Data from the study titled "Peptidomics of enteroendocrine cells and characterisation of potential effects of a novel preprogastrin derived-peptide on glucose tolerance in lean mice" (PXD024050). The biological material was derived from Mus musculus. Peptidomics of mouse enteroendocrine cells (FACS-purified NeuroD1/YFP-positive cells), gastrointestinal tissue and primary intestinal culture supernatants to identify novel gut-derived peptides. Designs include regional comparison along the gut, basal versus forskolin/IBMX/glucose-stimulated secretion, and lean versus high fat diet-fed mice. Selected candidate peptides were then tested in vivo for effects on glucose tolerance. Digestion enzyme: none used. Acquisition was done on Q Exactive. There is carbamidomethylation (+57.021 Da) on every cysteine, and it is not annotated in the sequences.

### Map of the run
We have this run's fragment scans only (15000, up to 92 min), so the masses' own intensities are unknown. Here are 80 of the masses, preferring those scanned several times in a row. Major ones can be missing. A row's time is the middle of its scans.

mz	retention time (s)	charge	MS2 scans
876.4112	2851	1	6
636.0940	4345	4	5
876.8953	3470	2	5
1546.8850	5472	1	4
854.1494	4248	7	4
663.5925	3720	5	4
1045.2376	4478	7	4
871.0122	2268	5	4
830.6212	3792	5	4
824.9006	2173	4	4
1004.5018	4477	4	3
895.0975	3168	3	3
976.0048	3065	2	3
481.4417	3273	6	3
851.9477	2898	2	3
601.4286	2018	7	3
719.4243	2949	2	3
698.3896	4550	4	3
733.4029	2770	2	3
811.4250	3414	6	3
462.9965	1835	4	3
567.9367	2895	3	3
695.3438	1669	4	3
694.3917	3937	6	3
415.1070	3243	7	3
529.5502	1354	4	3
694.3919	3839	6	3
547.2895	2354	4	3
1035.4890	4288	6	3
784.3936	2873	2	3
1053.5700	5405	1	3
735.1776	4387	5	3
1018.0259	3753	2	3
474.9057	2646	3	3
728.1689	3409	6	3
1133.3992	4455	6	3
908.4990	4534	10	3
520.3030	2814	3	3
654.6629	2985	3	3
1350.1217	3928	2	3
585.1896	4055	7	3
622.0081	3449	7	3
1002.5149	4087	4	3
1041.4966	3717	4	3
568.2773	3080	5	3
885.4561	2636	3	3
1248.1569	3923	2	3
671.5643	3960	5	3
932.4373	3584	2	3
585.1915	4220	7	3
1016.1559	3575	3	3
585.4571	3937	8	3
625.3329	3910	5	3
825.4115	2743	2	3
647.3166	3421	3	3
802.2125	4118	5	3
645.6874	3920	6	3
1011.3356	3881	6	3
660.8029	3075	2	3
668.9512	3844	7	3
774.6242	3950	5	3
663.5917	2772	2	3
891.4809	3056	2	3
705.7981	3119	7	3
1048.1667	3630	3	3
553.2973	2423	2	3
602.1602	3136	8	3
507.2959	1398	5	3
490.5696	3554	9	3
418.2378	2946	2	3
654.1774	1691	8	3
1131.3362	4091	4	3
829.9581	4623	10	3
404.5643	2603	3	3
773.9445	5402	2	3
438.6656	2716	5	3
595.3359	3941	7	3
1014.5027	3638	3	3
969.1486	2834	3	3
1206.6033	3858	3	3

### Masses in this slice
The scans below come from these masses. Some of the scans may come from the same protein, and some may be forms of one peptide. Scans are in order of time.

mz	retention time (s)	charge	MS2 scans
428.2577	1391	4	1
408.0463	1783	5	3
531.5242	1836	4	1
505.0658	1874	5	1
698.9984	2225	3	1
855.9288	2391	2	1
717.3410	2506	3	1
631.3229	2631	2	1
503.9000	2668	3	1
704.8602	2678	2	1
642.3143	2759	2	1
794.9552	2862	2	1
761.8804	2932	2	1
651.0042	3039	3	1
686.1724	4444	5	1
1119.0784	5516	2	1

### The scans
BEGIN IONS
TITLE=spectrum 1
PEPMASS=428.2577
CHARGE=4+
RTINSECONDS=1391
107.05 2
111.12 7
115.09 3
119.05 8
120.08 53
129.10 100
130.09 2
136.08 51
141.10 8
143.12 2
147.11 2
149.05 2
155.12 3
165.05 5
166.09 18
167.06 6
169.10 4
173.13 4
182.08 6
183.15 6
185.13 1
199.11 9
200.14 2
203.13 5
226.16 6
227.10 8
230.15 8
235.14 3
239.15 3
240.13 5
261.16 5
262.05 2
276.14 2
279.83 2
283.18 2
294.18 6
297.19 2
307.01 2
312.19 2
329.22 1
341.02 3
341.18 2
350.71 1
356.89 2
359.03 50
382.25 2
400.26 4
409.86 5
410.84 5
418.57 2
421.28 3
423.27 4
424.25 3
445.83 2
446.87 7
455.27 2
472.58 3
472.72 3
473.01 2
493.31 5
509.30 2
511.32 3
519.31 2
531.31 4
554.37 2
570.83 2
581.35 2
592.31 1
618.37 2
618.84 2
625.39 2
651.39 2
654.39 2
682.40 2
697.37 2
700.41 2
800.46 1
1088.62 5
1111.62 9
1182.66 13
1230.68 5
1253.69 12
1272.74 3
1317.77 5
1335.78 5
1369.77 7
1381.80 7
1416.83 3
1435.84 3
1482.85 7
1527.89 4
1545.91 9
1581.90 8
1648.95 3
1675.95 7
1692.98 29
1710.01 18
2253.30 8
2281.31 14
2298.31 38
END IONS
Top candidate: KVTKAAGTKKQFQKF, 99%
Protein: Small ribosomal subunit protein uS17 (Rps11, P62281)
Assignments:
166.09 → y1 +F
294.18 → y2 +K
697.37 → y5 +QFQ
1111.62 → y9
1182.66 → y10 +A
1253.69 → y11 +A
418.57 → y11^3
1381.80 → y12 +K
1482.85 → y13 +T
1581.90 → y14 +V
329.22 → b3 +KVT
1416.83 → b13
618.84 → y11-17^2
682.40 → y12-18^2
312.19 → b3-17
511.32 → b5-17
700.41 → b13-17^2
1527.89 → b14-17
1710.01 → parent
400.26 → int. VTKA
120.08 → immonium F

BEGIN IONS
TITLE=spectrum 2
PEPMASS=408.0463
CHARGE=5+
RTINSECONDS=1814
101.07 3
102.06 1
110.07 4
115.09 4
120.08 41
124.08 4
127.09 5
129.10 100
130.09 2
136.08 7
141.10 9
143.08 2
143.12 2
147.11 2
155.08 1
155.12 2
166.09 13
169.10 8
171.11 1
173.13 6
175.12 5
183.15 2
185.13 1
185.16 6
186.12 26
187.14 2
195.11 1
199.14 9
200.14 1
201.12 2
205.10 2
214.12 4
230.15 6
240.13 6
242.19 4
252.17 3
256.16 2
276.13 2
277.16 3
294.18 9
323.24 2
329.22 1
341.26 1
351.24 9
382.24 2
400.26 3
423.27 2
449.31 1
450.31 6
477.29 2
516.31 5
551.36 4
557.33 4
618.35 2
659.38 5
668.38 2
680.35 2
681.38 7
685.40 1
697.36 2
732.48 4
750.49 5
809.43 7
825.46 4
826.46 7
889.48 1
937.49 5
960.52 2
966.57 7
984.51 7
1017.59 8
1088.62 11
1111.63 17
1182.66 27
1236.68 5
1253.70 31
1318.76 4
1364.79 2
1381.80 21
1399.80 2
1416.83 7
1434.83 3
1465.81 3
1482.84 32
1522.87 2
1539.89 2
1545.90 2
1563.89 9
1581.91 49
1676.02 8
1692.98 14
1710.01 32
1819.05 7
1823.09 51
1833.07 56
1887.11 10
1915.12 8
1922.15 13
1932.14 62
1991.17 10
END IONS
Compared with scan 1, the neutral mass is about 326.19 Da heavier. The peaks in common include that scan's y2, y5, y9, y10, y11, y12, y13 and y14.
Top candidate: NVLKVTKAAGTKKQFQKF, 99%
Protein: Small ribosomal subunit protein uS17 (Rps11, P62281)
Assignments:
166.09 → y1 +F
294.18 → y2 +K
697.36 → y5 +QFQ
825.46 → y6 +K
1111.63 → y9 +GTK
1182.66 → y10 +A
1253.70 → y11 +A
1381.80 → y12 +K
1482.84 → y13 +T
1581.91 → y14 +V
1710.01 → y15 +K
1823.09 → y16 +L
1922.15 → y17 +V
214.12 → b2 +NV
277.16 → y2-17
680.35 → y5-17
1236.68 → y11-17
618.35 → y11-18^2
1465.81 → y13-17
1563.89 → y14-18
1692.98 → y15-17
186.12 → a2
115.09 → int. AA-28
143.08 → int. AA
173.13 → int. VT-28
200.14 → int. KA
201.12 → int. VT
230.15 → int. TK
242.19 → int. LK
276.13 → int. QF
329.22 → int. KVT
341.26 → int. VLK
400.26 → int. VTKA
101.07 → immonium Q
120.08 → immonium F

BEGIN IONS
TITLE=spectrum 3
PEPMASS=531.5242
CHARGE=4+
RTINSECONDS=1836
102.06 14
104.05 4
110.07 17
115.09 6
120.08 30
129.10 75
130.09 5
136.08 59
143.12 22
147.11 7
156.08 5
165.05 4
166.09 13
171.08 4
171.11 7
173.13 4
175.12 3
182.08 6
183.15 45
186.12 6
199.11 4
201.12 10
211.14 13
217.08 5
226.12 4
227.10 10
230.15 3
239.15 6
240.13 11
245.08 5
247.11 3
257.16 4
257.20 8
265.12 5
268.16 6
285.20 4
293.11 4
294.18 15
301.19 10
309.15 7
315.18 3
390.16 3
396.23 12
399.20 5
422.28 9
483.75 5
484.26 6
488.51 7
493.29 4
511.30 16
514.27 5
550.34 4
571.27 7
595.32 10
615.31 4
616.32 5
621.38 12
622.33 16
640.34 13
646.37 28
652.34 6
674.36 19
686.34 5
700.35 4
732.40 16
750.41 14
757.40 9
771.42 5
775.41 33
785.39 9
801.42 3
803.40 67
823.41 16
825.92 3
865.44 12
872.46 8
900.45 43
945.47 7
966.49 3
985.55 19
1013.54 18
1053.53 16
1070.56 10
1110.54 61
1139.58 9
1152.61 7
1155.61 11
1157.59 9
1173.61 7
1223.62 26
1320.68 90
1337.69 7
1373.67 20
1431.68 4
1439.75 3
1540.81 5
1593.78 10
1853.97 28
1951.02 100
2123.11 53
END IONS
Top candidate: RKPEYEPIGSTDEAQKKF, 99%
Protein: ADP-ribosylation factor GTPase-activating protein 3 (Arfgap3, Q9D8S3)
Assignments:
166.09 → y1 +F
294.18 → y2 +K
422.28 → y3 +K
550.34 → y4 +Q
621.38 → y5 +A
750.41 → y6 +E
865.44 → y7 +D
966.49 → y8 +T
483.75 → y8^2
1053.53 → y9 +S
1110.54 → y10 +G
1223.62 → y11 +I
1320.68 → y12 +P
285.20 → b2 +RK
511.30 → b4 +PE
674.36 → b5 +Y
803.40 → b6 +E
900.45 → b7 +P
1013.54 → b8 +I
1070.56 → b9 +G
1157.59 → b10 +S
1373.67 → b12 +TD
732.40 → y6-18
493.29 → b4-18
785.39 → b6-18
1139.58 → b10-18
646.37 → a5
775.41 → a6
872.46 → a7
143.12 → int. IG-28
171.11 → int. IG
183.15 → int. PI-28
199.11 → int. PE-28
211.14 → int. PI
217.08 → int. TD
227.10 → int. PE
245.08 → int. DE
257.16 → int. QK
257.20 → int. KK
265.12 → int. EY-28
268.16 → int. PIG
293.11 → int. EY
390.16 → int. PEY
571.27 → int. PIGSTD
102.06 → immonium E
120.08 → immonium F
136.08 → immonium Y

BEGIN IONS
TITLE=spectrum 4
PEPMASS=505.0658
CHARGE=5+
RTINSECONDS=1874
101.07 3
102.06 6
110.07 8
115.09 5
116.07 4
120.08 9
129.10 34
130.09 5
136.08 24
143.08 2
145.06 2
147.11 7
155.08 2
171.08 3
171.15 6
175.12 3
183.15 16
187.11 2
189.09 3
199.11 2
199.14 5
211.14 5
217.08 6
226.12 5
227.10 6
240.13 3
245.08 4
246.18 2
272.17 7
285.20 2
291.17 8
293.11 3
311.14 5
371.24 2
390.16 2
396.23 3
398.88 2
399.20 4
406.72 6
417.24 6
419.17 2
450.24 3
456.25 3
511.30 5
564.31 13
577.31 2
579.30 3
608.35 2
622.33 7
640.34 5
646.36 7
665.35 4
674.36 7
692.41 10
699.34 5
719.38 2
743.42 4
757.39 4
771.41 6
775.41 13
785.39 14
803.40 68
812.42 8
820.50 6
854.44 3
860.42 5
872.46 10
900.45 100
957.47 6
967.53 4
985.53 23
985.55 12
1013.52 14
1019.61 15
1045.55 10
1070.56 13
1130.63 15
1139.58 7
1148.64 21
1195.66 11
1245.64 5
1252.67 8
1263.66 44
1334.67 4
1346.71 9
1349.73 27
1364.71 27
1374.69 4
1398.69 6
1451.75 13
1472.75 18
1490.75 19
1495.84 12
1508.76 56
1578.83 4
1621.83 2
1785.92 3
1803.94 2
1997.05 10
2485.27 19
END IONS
Relative to scan 3, this peptide measures about 398.22 Da heavier. Recurring here: scan 3's b2, b4, b5, b6, b7 and b9. Moved by the same mass: scan 3's y1 to 564.31 (y5 here), y2 to 692.41 (y6 here), y3 to 820.50 (y7 here), y5 to 1019.61 (y9 here), y6 to 1148.64 (y10 here).
Top candidate: RKPEYEPIGSTDEAQKKFGNVK, 99%
Protein: ADP-ribosylation factor GTPase-activating protein 3 (Arfgap3, Q9D8S3)
Assignments:
147.11 → y1 +K
246.18 → y2 +V
417.24 → y4 +GN
564.31 → y5 +F
692.41 → y6 +K
820.50 → y7 +K
1019.61 → y9 +AQ
1148.64 → y10 +E
1263.66 → y11 +D
1364.71 → y12 +T
1451.75 → y13 +S
1508.76 → y14 +G
1621.83 → y15 +I
285.20 → b2 +RK
511.30 → b4 +PE
674.36 → b5 +Y
803.40 → b6 +E
900.45 → b7 +P
1070.56 → b9 +IG
579.30 → b10^2 +S
129.10 → y1-18
130.09 → y1-17
1130.63 → y10-18
1245.64 → y11-18
1346.71 → y12-18
1490.75 → y14-18
785.39 → b6-18
1139.58 → b10-18
646.36 → a5
775.41 → a6
872.46 → a7
145.06 → int. GS
171.08 → int. ST-18
183.15 → int. PI-28
189.09 → int. ST
199.11 → int. PE-28
211.14 → int. PI
217.08 → int. TD
227.10 → int. PE
245.08 → int. DE
293.11 → int. EY
390.16 → int. PEY
456.25 → int. PIGST
101.07 → immonium Q
102.06 → immonium E
120.08 → immonium F
136.08 → immonium Y

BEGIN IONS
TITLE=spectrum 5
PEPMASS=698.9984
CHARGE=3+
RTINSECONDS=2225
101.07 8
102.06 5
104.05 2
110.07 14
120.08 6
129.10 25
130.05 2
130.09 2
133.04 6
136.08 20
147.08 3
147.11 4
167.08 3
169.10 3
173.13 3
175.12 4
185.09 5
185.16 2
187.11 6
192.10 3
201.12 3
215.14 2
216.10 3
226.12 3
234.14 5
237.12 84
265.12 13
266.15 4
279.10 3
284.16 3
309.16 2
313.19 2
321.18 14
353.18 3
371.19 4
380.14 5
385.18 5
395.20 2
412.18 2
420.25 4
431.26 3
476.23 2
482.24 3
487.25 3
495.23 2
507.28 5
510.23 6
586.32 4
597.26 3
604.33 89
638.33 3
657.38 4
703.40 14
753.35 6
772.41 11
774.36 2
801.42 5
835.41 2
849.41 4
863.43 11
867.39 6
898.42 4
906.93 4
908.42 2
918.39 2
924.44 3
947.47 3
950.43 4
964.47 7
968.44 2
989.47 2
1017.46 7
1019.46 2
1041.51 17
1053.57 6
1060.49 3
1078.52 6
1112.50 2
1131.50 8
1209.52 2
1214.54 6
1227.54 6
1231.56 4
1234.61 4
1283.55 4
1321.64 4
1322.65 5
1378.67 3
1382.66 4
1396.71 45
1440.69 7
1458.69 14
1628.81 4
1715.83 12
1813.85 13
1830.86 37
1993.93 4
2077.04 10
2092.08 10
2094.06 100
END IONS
Top candidate: TYDSGIHSGVNTCVPSVSSK, 99%
Protein: Junction plakoglobin (Jup, Q02257)
Assignments:
147.11 → y1 +K
234.14 → y2 +S
321.18 → y3 +S
420.25 → y4 +V
507.28 → y5 +S
604.33 → y6 +P
703.40 → y7 +V
863.43 → y8 +C
964.47 → y9 +T
1078.52 → y10 +N
1234.61 → y12 +GV
1321.64 → y13 +S
1458.69 → y14 +H
1628.81 → y16 +GI
1715.83 → y17 +S
1830.86 → y18 +D
1993.93 → y19 +Y
265.12 → b2 +TY
380.14 → b3 +D
918.39 → b9
1017.46 → b10 +V
1131.50 → b11 +N
129.10 → y1-18
130.09 → y1-17
586.32 → y6-18
1440.69 → y14-18
1813.85 → y18-17
906.93 → y18-18^2
1214.54 → b12-18
237.12 → a2
989.47 → a10
167.08 → int. PS-18
169.10 → int. SV-18
185.09 → int. PS
187.11 → int. SV
216.10 → int. NT
266.15 → int. VPS-18
279.10 → int. YD
284.16 → int. VPS
371.19 → int. PSVS
395.20 → int. SGIH
110.07 → immonium H
133.04 → immonium C(cam)
136.08 → immonium Y
1322.65 → y13 iso1

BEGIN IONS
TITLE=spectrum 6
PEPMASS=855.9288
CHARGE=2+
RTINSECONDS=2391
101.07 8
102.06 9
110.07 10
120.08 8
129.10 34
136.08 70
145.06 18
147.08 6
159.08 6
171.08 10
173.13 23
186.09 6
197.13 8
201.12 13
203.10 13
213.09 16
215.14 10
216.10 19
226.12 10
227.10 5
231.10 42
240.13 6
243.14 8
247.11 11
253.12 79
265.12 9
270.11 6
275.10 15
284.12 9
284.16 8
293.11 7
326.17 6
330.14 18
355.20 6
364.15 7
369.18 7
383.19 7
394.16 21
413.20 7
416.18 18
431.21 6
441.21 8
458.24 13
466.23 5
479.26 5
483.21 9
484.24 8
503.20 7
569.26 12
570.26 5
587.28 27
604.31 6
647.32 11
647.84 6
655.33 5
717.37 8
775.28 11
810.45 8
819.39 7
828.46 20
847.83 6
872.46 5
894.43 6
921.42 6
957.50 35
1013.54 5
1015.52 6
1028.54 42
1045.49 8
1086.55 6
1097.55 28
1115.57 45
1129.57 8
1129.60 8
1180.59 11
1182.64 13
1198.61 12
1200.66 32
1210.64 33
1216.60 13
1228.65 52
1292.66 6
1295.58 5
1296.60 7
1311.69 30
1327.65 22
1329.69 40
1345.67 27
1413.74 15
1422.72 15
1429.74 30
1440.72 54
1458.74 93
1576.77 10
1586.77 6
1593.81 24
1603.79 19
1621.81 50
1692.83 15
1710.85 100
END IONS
Top candidate: SGANKEKLEASITEYA, 99%
Protein: Thioredoxin (Txn, P10639)
Assignments:
253.12 → y2 +YA
483.21 → y4 +TE
145.06 → b2 +SG
216.10 → b3 +A
330.14 → b4 +N
458.24 → b5 +K
587.28 → b6 +E
828.46 → b8 +KL
957.50 → b9 +E
479.26 → b9^2
1028.54 → b10 +A
1115.57 → b11 +S
1228.65 → b12 +I
1329.69 → b13 +T
1458.74 → b14 +E
1621.81 → b15 +Y
364.15 → y3-18
441.21 → b5-17
569.26 → b6-18
570.26 → b6-17
810.45 → b8-18
1097.55 → b11-18
1210.64 → b12-18
1311.69 → b13-18
1440.72 → b14-18
1603.79 → b15-18
1200.66 → a12
1593.81 → a15
1710.85 → parent
159.08 → int. AS
173.13 → int. SI-28
186.09 → int. AN
197.13 → int. IT-18
201.12 → int. SI
203.10 → int. TE-28
213.09 → int. TE-18
215.14 → int. IT
231.10 → int. TE
265.12 → int. EY-28
275.10 → int. EY-18
293.11 → int. EY
394.16 → int. TEY
431.21 → int. SITE
102.06 → immonium E
136.08 → immonium Y

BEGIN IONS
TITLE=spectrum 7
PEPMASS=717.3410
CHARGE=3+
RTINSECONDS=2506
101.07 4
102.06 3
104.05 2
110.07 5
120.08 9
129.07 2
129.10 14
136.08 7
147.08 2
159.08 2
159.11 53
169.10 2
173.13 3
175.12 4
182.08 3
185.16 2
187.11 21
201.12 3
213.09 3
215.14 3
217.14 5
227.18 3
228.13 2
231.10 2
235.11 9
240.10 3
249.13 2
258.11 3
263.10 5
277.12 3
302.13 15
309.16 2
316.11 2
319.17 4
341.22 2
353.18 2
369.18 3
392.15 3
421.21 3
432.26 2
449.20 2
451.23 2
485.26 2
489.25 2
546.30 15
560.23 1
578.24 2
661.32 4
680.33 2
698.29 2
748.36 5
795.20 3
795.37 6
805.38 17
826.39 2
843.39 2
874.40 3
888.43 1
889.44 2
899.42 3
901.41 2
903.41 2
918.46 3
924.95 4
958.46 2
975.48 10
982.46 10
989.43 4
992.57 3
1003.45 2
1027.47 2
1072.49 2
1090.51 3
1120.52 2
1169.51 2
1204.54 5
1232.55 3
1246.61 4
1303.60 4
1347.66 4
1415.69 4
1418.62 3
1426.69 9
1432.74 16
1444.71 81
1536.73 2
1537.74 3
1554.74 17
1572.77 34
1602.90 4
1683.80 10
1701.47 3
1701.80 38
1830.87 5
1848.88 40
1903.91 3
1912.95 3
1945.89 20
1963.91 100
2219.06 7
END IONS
Top candidate: SVDFEQPTRDGLGSDNIGSR, 99%
Protein: RNA-binding protein 10 (Rbm10, Q99KG3)
Assignments:
175.12 → y1 +R
319.17 → y3 +GS
432.26 → y4 +I
546.30 → y5 +N
661.32 → y6 +D
748.36 → y7 +S
805.38 → y8 +G
918.46 → y9 +L
975.48 → y10 +G
1090.51 → y11 +D
1246.61 → y12 +R
1347.66 → y13 +T
1444.71 → y14 +P
1572.77 → y15 +Q
1701.80 → y16 +E
1848.88 → y17 +F
924.95 → y17^2
1963.91 → y18 +D
982.46 → y18^2
187.11 → b2 +SV
302.13 → b3 +D
449.20 → b4 +F
578.24 → b5 +E
1232.55 → b11
958.46 → y10-17
1426.69 → y14-18
1683.80 → y16-18
1830.87 → y17-18
1945.89 → y18-18
169.10 → b2-18
560.23 → b5-18
159.11 → a2
421.21 → a4
228.13 → int. NI
235.11 → int. DF-28
240.10 → int. EQ-18
249.13 → int. FE-28
258.11 → int. EQ
263.10 → int. DF
277.12 → int. FE
392.15 → int. DFE
101.07 → immonium Q
102.06 → immonium E
120.08 → immonium F

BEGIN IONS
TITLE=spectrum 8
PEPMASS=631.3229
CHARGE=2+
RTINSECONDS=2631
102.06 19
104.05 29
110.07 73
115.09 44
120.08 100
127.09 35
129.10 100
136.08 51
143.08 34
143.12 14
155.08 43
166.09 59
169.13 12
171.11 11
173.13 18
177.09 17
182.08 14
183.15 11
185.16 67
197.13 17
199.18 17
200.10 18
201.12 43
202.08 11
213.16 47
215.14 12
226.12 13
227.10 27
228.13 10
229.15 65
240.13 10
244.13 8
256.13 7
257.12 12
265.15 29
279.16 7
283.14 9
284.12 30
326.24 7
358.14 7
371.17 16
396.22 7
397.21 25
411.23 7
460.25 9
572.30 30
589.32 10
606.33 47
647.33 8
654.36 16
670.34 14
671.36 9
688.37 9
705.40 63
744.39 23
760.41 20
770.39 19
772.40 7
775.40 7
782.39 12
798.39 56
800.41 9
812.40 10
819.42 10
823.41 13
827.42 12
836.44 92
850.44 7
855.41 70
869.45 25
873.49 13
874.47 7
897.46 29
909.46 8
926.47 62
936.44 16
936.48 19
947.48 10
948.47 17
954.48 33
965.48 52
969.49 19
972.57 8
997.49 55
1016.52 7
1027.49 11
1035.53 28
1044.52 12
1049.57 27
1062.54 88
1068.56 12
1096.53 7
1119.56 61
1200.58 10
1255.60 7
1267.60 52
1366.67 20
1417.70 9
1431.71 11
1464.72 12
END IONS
Top candidate: AAGPEMVRGQVF, 99%
Protein: Mitogen-activated protein kinase 1 (Mapk1, P63085)
Assignments:
166.09 → y1 +F
265.15 → y2 +V
606.33 → y5 +RGQ
705.40 → y6 +V
836.44 → y7 +M
965.48 → y8 +E
1062.54 → y9 +P
1119.56 → y10 +G
143.08 → b2 +AA
200.10 → b3 +G
812.40 → b8
997.49 → b10 +GQ
688.37 → y6-17
819.42 → y7-17
947.48 → y8-18
115.09 → a2
969.49 → a10
226.12 → int. AGP
284.12 → int. GPE
358.14 → int. PEM
670.34 → int. PEMVRG
102.06 → immonium E
104.05 → immonium M
120.08 → immonium F

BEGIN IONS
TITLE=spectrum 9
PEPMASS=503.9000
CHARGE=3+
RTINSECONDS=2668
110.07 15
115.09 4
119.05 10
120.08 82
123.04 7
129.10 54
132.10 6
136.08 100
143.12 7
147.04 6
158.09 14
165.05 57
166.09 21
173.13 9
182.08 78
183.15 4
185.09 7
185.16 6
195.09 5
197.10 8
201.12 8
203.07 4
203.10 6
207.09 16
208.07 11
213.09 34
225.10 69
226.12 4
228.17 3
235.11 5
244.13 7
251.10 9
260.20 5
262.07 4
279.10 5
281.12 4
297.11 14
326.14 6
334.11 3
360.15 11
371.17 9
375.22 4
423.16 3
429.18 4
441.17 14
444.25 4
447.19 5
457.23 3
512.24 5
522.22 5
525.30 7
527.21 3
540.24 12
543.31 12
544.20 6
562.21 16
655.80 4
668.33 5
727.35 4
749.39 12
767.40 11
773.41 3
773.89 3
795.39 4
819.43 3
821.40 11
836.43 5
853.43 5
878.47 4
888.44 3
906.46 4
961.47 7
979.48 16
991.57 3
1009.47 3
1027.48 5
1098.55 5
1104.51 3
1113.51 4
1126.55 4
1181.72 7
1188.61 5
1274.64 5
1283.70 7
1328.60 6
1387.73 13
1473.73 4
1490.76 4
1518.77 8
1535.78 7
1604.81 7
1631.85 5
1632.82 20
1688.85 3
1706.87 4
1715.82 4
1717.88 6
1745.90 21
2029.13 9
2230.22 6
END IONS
Top candidate: SHTDVKVPDFSDY, 99%
Protein: Cytochrome b-c1 complex subunit Rieske, mitochondrial (Uqcrfs1, Q9CR68)
Assignments:
182.08 → y1 +Y
297.11 → y2 +D
225.10 → b2 +SH
326.14 → b3 +T
441.17 → b4 +D
540.24 → b5 +V
668.33 → b6 +K
767.40 → b7 +V
979.48 → b9 +PD
1126.55 → b10 +F
1328.60 → b12 +SD
279.10 → y2-18
207.09 → b2-18
423.16 → b4-18
749.39 → b7-18
961.47 → b9-18
655.80 → b12-18^2
197.10 → a2
512.24 → a5
1098.55 → a10
185.09 → int. PD-28
203.07 → int. SD
213.09 → int. PD
228.17 → int. VK
235.11 → int. FS
360.15 → int. PDF
444.25 → int. TDVK
447.19 → int. PDFS
562.21 → int. PDFSD
110.07 → immonium H
120.08 → immonium F
136.08 → immonium Y

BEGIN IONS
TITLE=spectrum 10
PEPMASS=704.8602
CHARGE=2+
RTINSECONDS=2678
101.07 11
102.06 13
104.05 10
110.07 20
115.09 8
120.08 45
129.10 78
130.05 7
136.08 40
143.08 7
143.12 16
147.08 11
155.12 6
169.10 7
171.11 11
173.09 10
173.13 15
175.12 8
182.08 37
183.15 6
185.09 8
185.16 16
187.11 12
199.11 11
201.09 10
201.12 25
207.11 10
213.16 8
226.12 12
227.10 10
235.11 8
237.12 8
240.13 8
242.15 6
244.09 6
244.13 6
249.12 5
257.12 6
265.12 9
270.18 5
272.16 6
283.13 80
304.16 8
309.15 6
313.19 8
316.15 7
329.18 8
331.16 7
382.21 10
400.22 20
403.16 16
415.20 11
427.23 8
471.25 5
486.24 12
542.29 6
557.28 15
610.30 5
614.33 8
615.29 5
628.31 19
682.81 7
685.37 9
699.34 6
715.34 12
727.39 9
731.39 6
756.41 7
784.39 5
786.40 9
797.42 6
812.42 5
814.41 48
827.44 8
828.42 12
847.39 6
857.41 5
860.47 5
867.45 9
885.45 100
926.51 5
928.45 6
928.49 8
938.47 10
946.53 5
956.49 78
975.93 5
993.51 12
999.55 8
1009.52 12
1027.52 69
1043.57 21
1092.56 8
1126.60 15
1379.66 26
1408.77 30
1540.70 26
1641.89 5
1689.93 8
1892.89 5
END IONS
Top candidate: AEKAPSMVAAAVTY, 98%
Protein: ATP synthase F(0) complex subunit g, mitochondrial (Atp5mg, Q9CPQ8)
Assignments:
182.08 → y1 +Y
283.13 → y2 +T
201.09 → b2 +AE
329.18 → b3 +K
400.22 → b4 +A
715.34 → b7 +PSM
814.41 → b8 +V
885.45 → b9 +A
956.49 → b10 +A
1027.52 → b11 +A
1126.60 → b12 +V
614.33 → b13^2 +T
265.12 → y2-18
382.21 → b4-18
938.47 → b10-18
173.09 → a2
928.49 → a10
115.09 → int. AA-28
143.08 → int. AA
143.12 → int. VA-28
169.10 → int. AP
171.11 → int. VA
173.13 → int. VT-28
185.09 → int. PS
201.12 → int. VT
242.15 → int. VAA
272.16 → int. AVT
313.19 → int. VAAA
415.20 → int. PSMV
486.24 → int. PSMVA
557.28 → int. PSMVAA
102.06 → immonium E
104.05 → immonium M
136.08 → immonium Y

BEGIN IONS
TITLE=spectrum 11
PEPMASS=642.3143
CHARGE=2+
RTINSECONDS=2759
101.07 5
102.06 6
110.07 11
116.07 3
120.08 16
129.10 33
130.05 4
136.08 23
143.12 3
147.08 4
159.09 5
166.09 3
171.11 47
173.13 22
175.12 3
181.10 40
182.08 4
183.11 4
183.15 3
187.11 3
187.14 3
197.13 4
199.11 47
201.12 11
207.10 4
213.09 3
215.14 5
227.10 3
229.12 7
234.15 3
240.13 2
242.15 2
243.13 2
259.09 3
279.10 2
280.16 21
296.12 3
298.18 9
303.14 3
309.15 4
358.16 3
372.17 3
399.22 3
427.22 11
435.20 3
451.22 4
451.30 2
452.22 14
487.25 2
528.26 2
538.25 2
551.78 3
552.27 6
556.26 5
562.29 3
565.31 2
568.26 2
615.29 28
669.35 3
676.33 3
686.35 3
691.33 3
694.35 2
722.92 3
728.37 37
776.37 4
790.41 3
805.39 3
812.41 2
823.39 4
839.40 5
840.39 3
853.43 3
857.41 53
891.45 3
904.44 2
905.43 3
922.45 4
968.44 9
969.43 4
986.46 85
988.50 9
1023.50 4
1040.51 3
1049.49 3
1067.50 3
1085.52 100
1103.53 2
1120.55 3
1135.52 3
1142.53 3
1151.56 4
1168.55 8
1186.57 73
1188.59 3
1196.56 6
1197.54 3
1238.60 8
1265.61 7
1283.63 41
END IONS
Top candidate: PTVEELYRNY, 99%
Protein: Apoptosis inhibitor 5 (Api5, O35841)
Assignments:
182.08 → y1 +Y
296.12 → y2 +N
452.22 → y3 +R
615.29 → y4 +Y
728.37 → y5 +L
857.41 → y6 +E
986.46 → y7 +E
1085.52 → y8 +V
1186.57 → y9 +T
199.11 → b2 +PT
298.18 → b3 +V
427.22 → b4 +E
556.26 → b5 +E
669.35 → b6 +L
988.50 → b8 +YR
551.78 → b9^2 +N
279.10 → y2-17
435.20 → y3-17
839.40 → y6-18
840.39 → y6-17
968.44 → y7-18
969.43 → y7-17
1168.55 → y9-18
181.10 → b2-18
280.16 → b3-18
538.25 → b5-18
171.11 → a2
399.22 → a4
528.26 → a5
1283.63 → parent
173.13 → int. TV-28
183.11 → int. TV-18
201.12 → int. TV
215.14 → int. EL-28
229.12 → int. VE
243.13 → int. EL
259.09 → int. EE
358.16 → int. VEE
372.17 → int. EEL
562.29 → int. ELYR
102.06 → immonium E
136.08 → immonium Y

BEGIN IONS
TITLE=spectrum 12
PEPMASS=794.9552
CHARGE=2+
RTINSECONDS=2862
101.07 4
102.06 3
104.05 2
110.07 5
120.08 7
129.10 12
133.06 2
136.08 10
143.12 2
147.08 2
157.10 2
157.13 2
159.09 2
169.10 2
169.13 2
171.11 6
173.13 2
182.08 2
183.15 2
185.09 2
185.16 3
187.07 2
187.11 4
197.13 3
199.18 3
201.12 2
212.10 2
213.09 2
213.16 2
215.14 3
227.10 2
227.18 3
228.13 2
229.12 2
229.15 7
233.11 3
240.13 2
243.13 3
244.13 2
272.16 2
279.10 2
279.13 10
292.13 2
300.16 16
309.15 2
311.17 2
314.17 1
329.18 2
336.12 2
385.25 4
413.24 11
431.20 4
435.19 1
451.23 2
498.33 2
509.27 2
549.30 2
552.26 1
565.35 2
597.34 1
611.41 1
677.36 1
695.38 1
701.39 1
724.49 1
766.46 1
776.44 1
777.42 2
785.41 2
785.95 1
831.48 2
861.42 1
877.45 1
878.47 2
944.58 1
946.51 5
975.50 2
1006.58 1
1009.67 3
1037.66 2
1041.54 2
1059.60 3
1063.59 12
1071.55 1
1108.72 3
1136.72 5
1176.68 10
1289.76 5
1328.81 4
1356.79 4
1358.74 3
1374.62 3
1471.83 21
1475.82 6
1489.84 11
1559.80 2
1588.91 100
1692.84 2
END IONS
Top candidate: IGEIIGKRGIVGYDV, 99%
Protein: ATP synthase F(0) complex subunit g, mitochondrial (Atp5mg, Q9CPQ8)
Assignments:
233.11 → y2 +DV
552.26 → y5 +VGY
878.47 → y8 +RGI
1006.58 → y9 +K
1063.59 → y10 +G
1176.68 → y11 +I
1289.76 → y12 +I
1475.82 → y14 +GE
171.11 → b2 +IG
300.16 → b3 +E
413.24 → b4 +I
1037.66 → b10
1136.72 → b11 +V
1356.79 → b13 +GY
1471.83 → b14 +D
435.19 → y4-18
701.39 → y13-17^2
143.12 → a2
272.16 → a3
385.25 → a4
1108.72 → a11
1328.81 → a13
785.95 → parent-18^2
1588.91 → parent
336.12 → int. GYD
102.06 → immonium E
136.08 → immonium Y

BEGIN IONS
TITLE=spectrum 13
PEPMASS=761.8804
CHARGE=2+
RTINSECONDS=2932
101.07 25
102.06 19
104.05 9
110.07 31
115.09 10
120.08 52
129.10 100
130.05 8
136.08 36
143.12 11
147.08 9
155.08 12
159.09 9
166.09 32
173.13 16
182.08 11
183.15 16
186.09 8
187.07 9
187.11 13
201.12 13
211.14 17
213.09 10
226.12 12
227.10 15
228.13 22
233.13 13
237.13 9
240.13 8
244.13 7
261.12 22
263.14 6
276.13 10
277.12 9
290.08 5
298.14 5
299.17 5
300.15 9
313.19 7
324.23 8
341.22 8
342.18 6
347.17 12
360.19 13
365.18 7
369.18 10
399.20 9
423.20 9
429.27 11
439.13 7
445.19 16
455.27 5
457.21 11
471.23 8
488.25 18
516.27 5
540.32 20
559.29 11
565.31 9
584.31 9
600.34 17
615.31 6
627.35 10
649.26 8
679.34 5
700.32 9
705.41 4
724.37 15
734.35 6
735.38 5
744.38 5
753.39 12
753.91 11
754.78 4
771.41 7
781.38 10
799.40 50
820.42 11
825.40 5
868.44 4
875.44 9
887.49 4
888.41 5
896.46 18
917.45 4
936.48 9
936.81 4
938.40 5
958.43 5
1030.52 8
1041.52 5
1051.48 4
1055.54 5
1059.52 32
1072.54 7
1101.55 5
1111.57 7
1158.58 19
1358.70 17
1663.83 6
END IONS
Top candidate: GDSPSKGAVPYVQAF, 98%
Protein: Adenylyl cyclase-associated protein 1 (Cap1, P40124)
Assignments:
166.09 → y1 +F
237.13 → y2 +A
365.18 → y3 +Q
724.37 → y6 +PYV
700.32 → b8
799.40 → b9 +V
896.46 → b10 +P
1059.52 → b11 +Y
1158.58 → b12 +V
679.34 → b14^2 +QA
347.17 → y3-18
781.38 → b9-18
1041.52 → b11-18
228.13 → int. GAV
299.17 → int. VQA
313.19 → int. PSK
360.19 → int. VPY
488.25 → int. PYVQ
540.32 → int. PSKGAV
559.29 → int. PYVQA
101.07 → immonium Q
120.08 → immonium F
136.08 → immonium Y

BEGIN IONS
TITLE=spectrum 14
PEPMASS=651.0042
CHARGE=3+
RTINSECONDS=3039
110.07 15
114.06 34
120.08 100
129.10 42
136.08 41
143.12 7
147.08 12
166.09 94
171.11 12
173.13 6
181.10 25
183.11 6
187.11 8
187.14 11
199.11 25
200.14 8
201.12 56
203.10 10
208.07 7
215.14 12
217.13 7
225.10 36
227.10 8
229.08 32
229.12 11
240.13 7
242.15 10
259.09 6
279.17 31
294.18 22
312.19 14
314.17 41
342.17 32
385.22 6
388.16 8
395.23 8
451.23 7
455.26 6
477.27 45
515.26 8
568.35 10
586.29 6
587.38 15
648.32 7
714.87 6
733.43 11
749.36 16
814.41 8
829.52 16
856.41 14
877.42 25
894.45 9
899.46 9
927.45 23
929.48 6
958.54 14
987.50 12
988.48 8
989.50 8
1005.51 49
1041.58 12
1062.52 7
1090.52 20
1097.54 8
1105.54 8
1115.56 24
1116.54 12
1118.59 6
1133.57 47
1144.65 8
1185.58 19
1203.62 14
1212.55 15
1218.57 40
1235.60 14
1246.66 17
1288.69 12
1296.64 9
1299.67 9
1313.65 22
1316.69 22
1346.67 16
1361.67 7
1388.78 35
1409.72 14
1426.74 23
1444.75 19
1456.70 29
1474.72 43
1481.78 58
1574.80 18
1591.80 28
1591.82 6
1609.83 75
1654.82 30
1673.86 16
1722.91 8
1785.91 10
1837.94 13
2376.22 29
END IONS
Top candidate: (ac)-ADIQTERAYQKQPTIF, 99%
Protein: Small ribosomal subunit protein uS17 (Rps11, P62281)
Assignments:
166.09 → y1 +F
279.17 → y2 +I
477.27 → y4 +PT
733.43 → y6 +KQ
1481.78 → y12
1609.83 → y13 +Q
1722.91 → y14 +I
1837.94 → y15 +D
114.06 → b1 +(ac)-A
229.08 → b2 +D
342.17 → b3 +I
856.41 → b7
927.45 → b8 +A
1090.52 → b9 +Y
1218.57 → b10 +Q
1346.67 → b11 +K
1474.72 → b12 +Q
1785.91 → b15 +PTI
1591.82 → y13-18
1456.70 → b12-18
1654.82 → b14-18
314.17 → a3
899.46 → a8
1062.52 → a9
171.11 → int. PT-28
181.10 → int. PT-18
187.14 → int. TI-28
199.11 → int. PT
201.12 → int. DI-28
215.14 → int. TI
229.12 → int. DI
242.15 → int. IQ
294.18 → int. PTI-18
312.19 → int. PTI
385.22 → int. QKQ
455.26 → int. KQPT
515.26 → int. QTER
120.08 → immonium F
136.08 → immonium Y

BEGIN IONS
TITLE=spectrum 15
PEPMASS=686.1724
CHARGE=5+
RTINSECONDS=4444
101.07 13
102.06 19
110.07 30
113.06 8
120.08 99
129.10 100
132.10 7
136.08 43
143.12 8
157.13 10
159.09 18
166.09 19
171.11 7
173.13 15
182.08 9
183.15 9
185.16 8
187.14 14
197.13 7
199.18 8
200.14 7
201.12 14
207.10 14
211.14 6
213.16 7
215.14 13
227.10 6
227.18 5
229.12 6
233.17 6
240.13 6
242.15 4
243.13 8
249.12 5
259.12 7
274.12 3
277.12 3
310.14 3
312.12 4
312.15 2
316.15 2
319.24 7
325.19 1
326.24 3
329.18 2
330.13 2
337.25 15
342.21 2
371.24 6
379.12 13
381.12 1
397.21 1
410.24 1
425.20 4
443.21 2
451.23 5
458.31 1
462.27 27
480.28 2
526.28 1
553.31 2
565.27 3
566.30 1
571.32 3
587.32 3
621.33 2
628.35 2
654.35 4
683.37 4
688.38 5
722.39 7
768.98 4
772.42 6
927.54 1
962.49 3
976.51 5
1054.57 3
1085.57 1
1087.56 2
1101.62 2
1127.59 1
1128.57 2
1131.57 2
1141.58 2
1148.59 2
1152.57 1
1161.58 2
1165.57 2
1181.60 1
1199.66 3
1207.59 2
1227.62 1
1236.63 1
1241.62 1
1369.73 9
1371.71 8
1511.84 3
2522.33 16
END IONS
Top candidate: unassigned

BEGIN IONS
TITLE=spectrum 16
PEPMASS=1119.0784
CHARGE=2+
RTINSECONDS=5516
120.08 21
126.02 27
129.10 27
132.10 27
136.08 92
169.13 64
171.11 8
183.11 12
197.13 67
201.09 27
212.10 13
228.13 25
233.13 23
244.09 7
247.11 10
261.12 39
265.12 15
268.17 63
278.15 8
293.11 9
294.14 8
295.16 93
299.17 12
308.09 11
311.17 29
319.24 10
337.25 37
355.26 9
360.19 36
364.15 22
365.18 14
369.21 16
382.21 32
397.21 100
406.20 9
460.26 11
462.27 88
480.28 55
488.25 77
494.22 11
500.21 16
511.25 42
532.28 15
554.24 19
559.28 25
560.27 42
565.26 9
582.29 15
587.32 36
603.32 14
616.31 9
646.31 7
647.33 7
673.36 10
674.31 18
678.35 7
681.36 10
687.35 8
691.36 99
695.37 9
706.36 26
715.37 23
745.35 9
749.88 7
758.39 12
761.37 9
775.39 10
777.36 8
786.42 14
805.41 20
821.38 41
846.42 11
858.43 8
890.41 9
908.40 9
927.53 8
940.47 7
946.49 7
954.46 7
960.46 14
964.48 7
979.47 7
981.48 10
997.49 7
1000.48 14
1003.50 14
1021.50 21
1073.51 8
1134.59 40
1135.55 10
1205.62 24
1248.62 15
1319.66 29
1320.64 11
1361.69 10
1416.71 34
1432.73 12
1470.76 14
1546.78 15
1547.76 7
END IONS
Top candidate: GAVPYVQAFDSLLANPVAEYL, 99%
Protein: Adenylyl cyclase-associated protein 1 (Cap1, P40124)
Assignments:
132.10 → y1 +L
295.16 → y2 +Y
691.36 → y6
805.41 → y7 +N
228.13 → b3 +GAV
488.25 → b5 +PY
587.32 → b6 +V
715.37 → b7 +Q
786.42 → b8 +A
1135.55 → b11 +FDS
1248.62 → b12 +L
1361.69 → b13 +L
1432.73 → b14 +A
1546.78 → b15 +N
406.20 → y3-18
673.36 → y6-18
858.43 → y8-18
460.26 → a5
268.17 → int. AVP
299.17 → int. VQA
311.17 → int. NPV
360.19 → int. VPY
364.15 → int. AEY
382.21 → int. ANPV
397.21 → int. PVAE
559.28 → int. PYVQA
560.27 → int. PVAEY
706.36 → int. PYVQAF
120.08 → immonium F
136.08 → immonium Y

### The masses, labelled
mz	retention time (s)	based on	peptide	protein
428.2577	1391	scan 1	KVTKAAGTKKQFQKF	Rps11
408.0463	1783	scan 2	NVLKVTKAAGTKKQFQKF	Rps11
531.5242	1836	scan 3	RKPEYEPIGSTDEAQKKF	Arfgap3
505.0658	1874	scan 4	RKPEYEPIGSTDEAQKKFGNVK	Arfgap3
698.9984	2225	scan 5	TYDSGIHSGVNTCVPSVSSK	Jup
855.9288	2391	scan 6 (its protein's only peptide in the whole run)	SGANKEKLEASITEYA	Txn (rests on one peptide)
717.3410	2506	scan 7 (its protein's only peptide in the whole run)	SVDFEQPTRDGLGSDNIGSR	Rbm10 (rests on one peptide)
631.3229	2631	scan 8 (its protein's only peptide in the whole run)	AAGPEMVRGQVF	Mapk1 (rests on one peptide)
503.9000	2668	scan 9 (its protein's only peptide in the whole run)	SHTDVKVPDFSDY	Uqcrfs1 (rests on one peptide)
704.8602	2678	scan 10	AEKAPSMVAAAVTY	Atp5mg
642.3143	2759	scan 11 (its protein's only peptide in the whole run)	PTVEELYRNY	Api5 (rests on one peptide)
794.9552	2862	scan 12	IGEIIGKRGIVGYDV	Atp5mg
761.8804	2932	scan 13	GDSPSKGAVPYVQAF	Cap1
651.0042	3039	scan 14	(ac)-ADIQTERAYQKQPTIF	Rps11
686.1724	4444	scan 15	unknown	-
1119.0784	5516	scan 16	GAVPYVQAFDSLLANPVAEYL	Cap1

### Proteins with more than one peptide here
- Scans 1, 2 and 14: 3 peptides of Small ribosomal subunit protein uS17 (Rps11, P62281). These scans cover residues 2-17 and 141-158 of its 158 residues.
- Scans 3 and 4: 2 peptides of ADP-ribosylation factor GTPase-activating protein 3 (Arfgap3, Q9D8S3). These scans cover residues 411-432 of its 523 residues.
- Scans 10 and 12: 2 peptides of ATP synthase F(0) complex subunit g, mitochondrial (Atp5mg, Q9CPQ8). These scans cover residues 9-22 and 89-103 of its 103 residues.
- Scans 13 and 16: 2 peptides of Adenylyl cyclase-associated protein 1 (Cap1, P40124). These scans cover residues 32-58 of its 474 residues.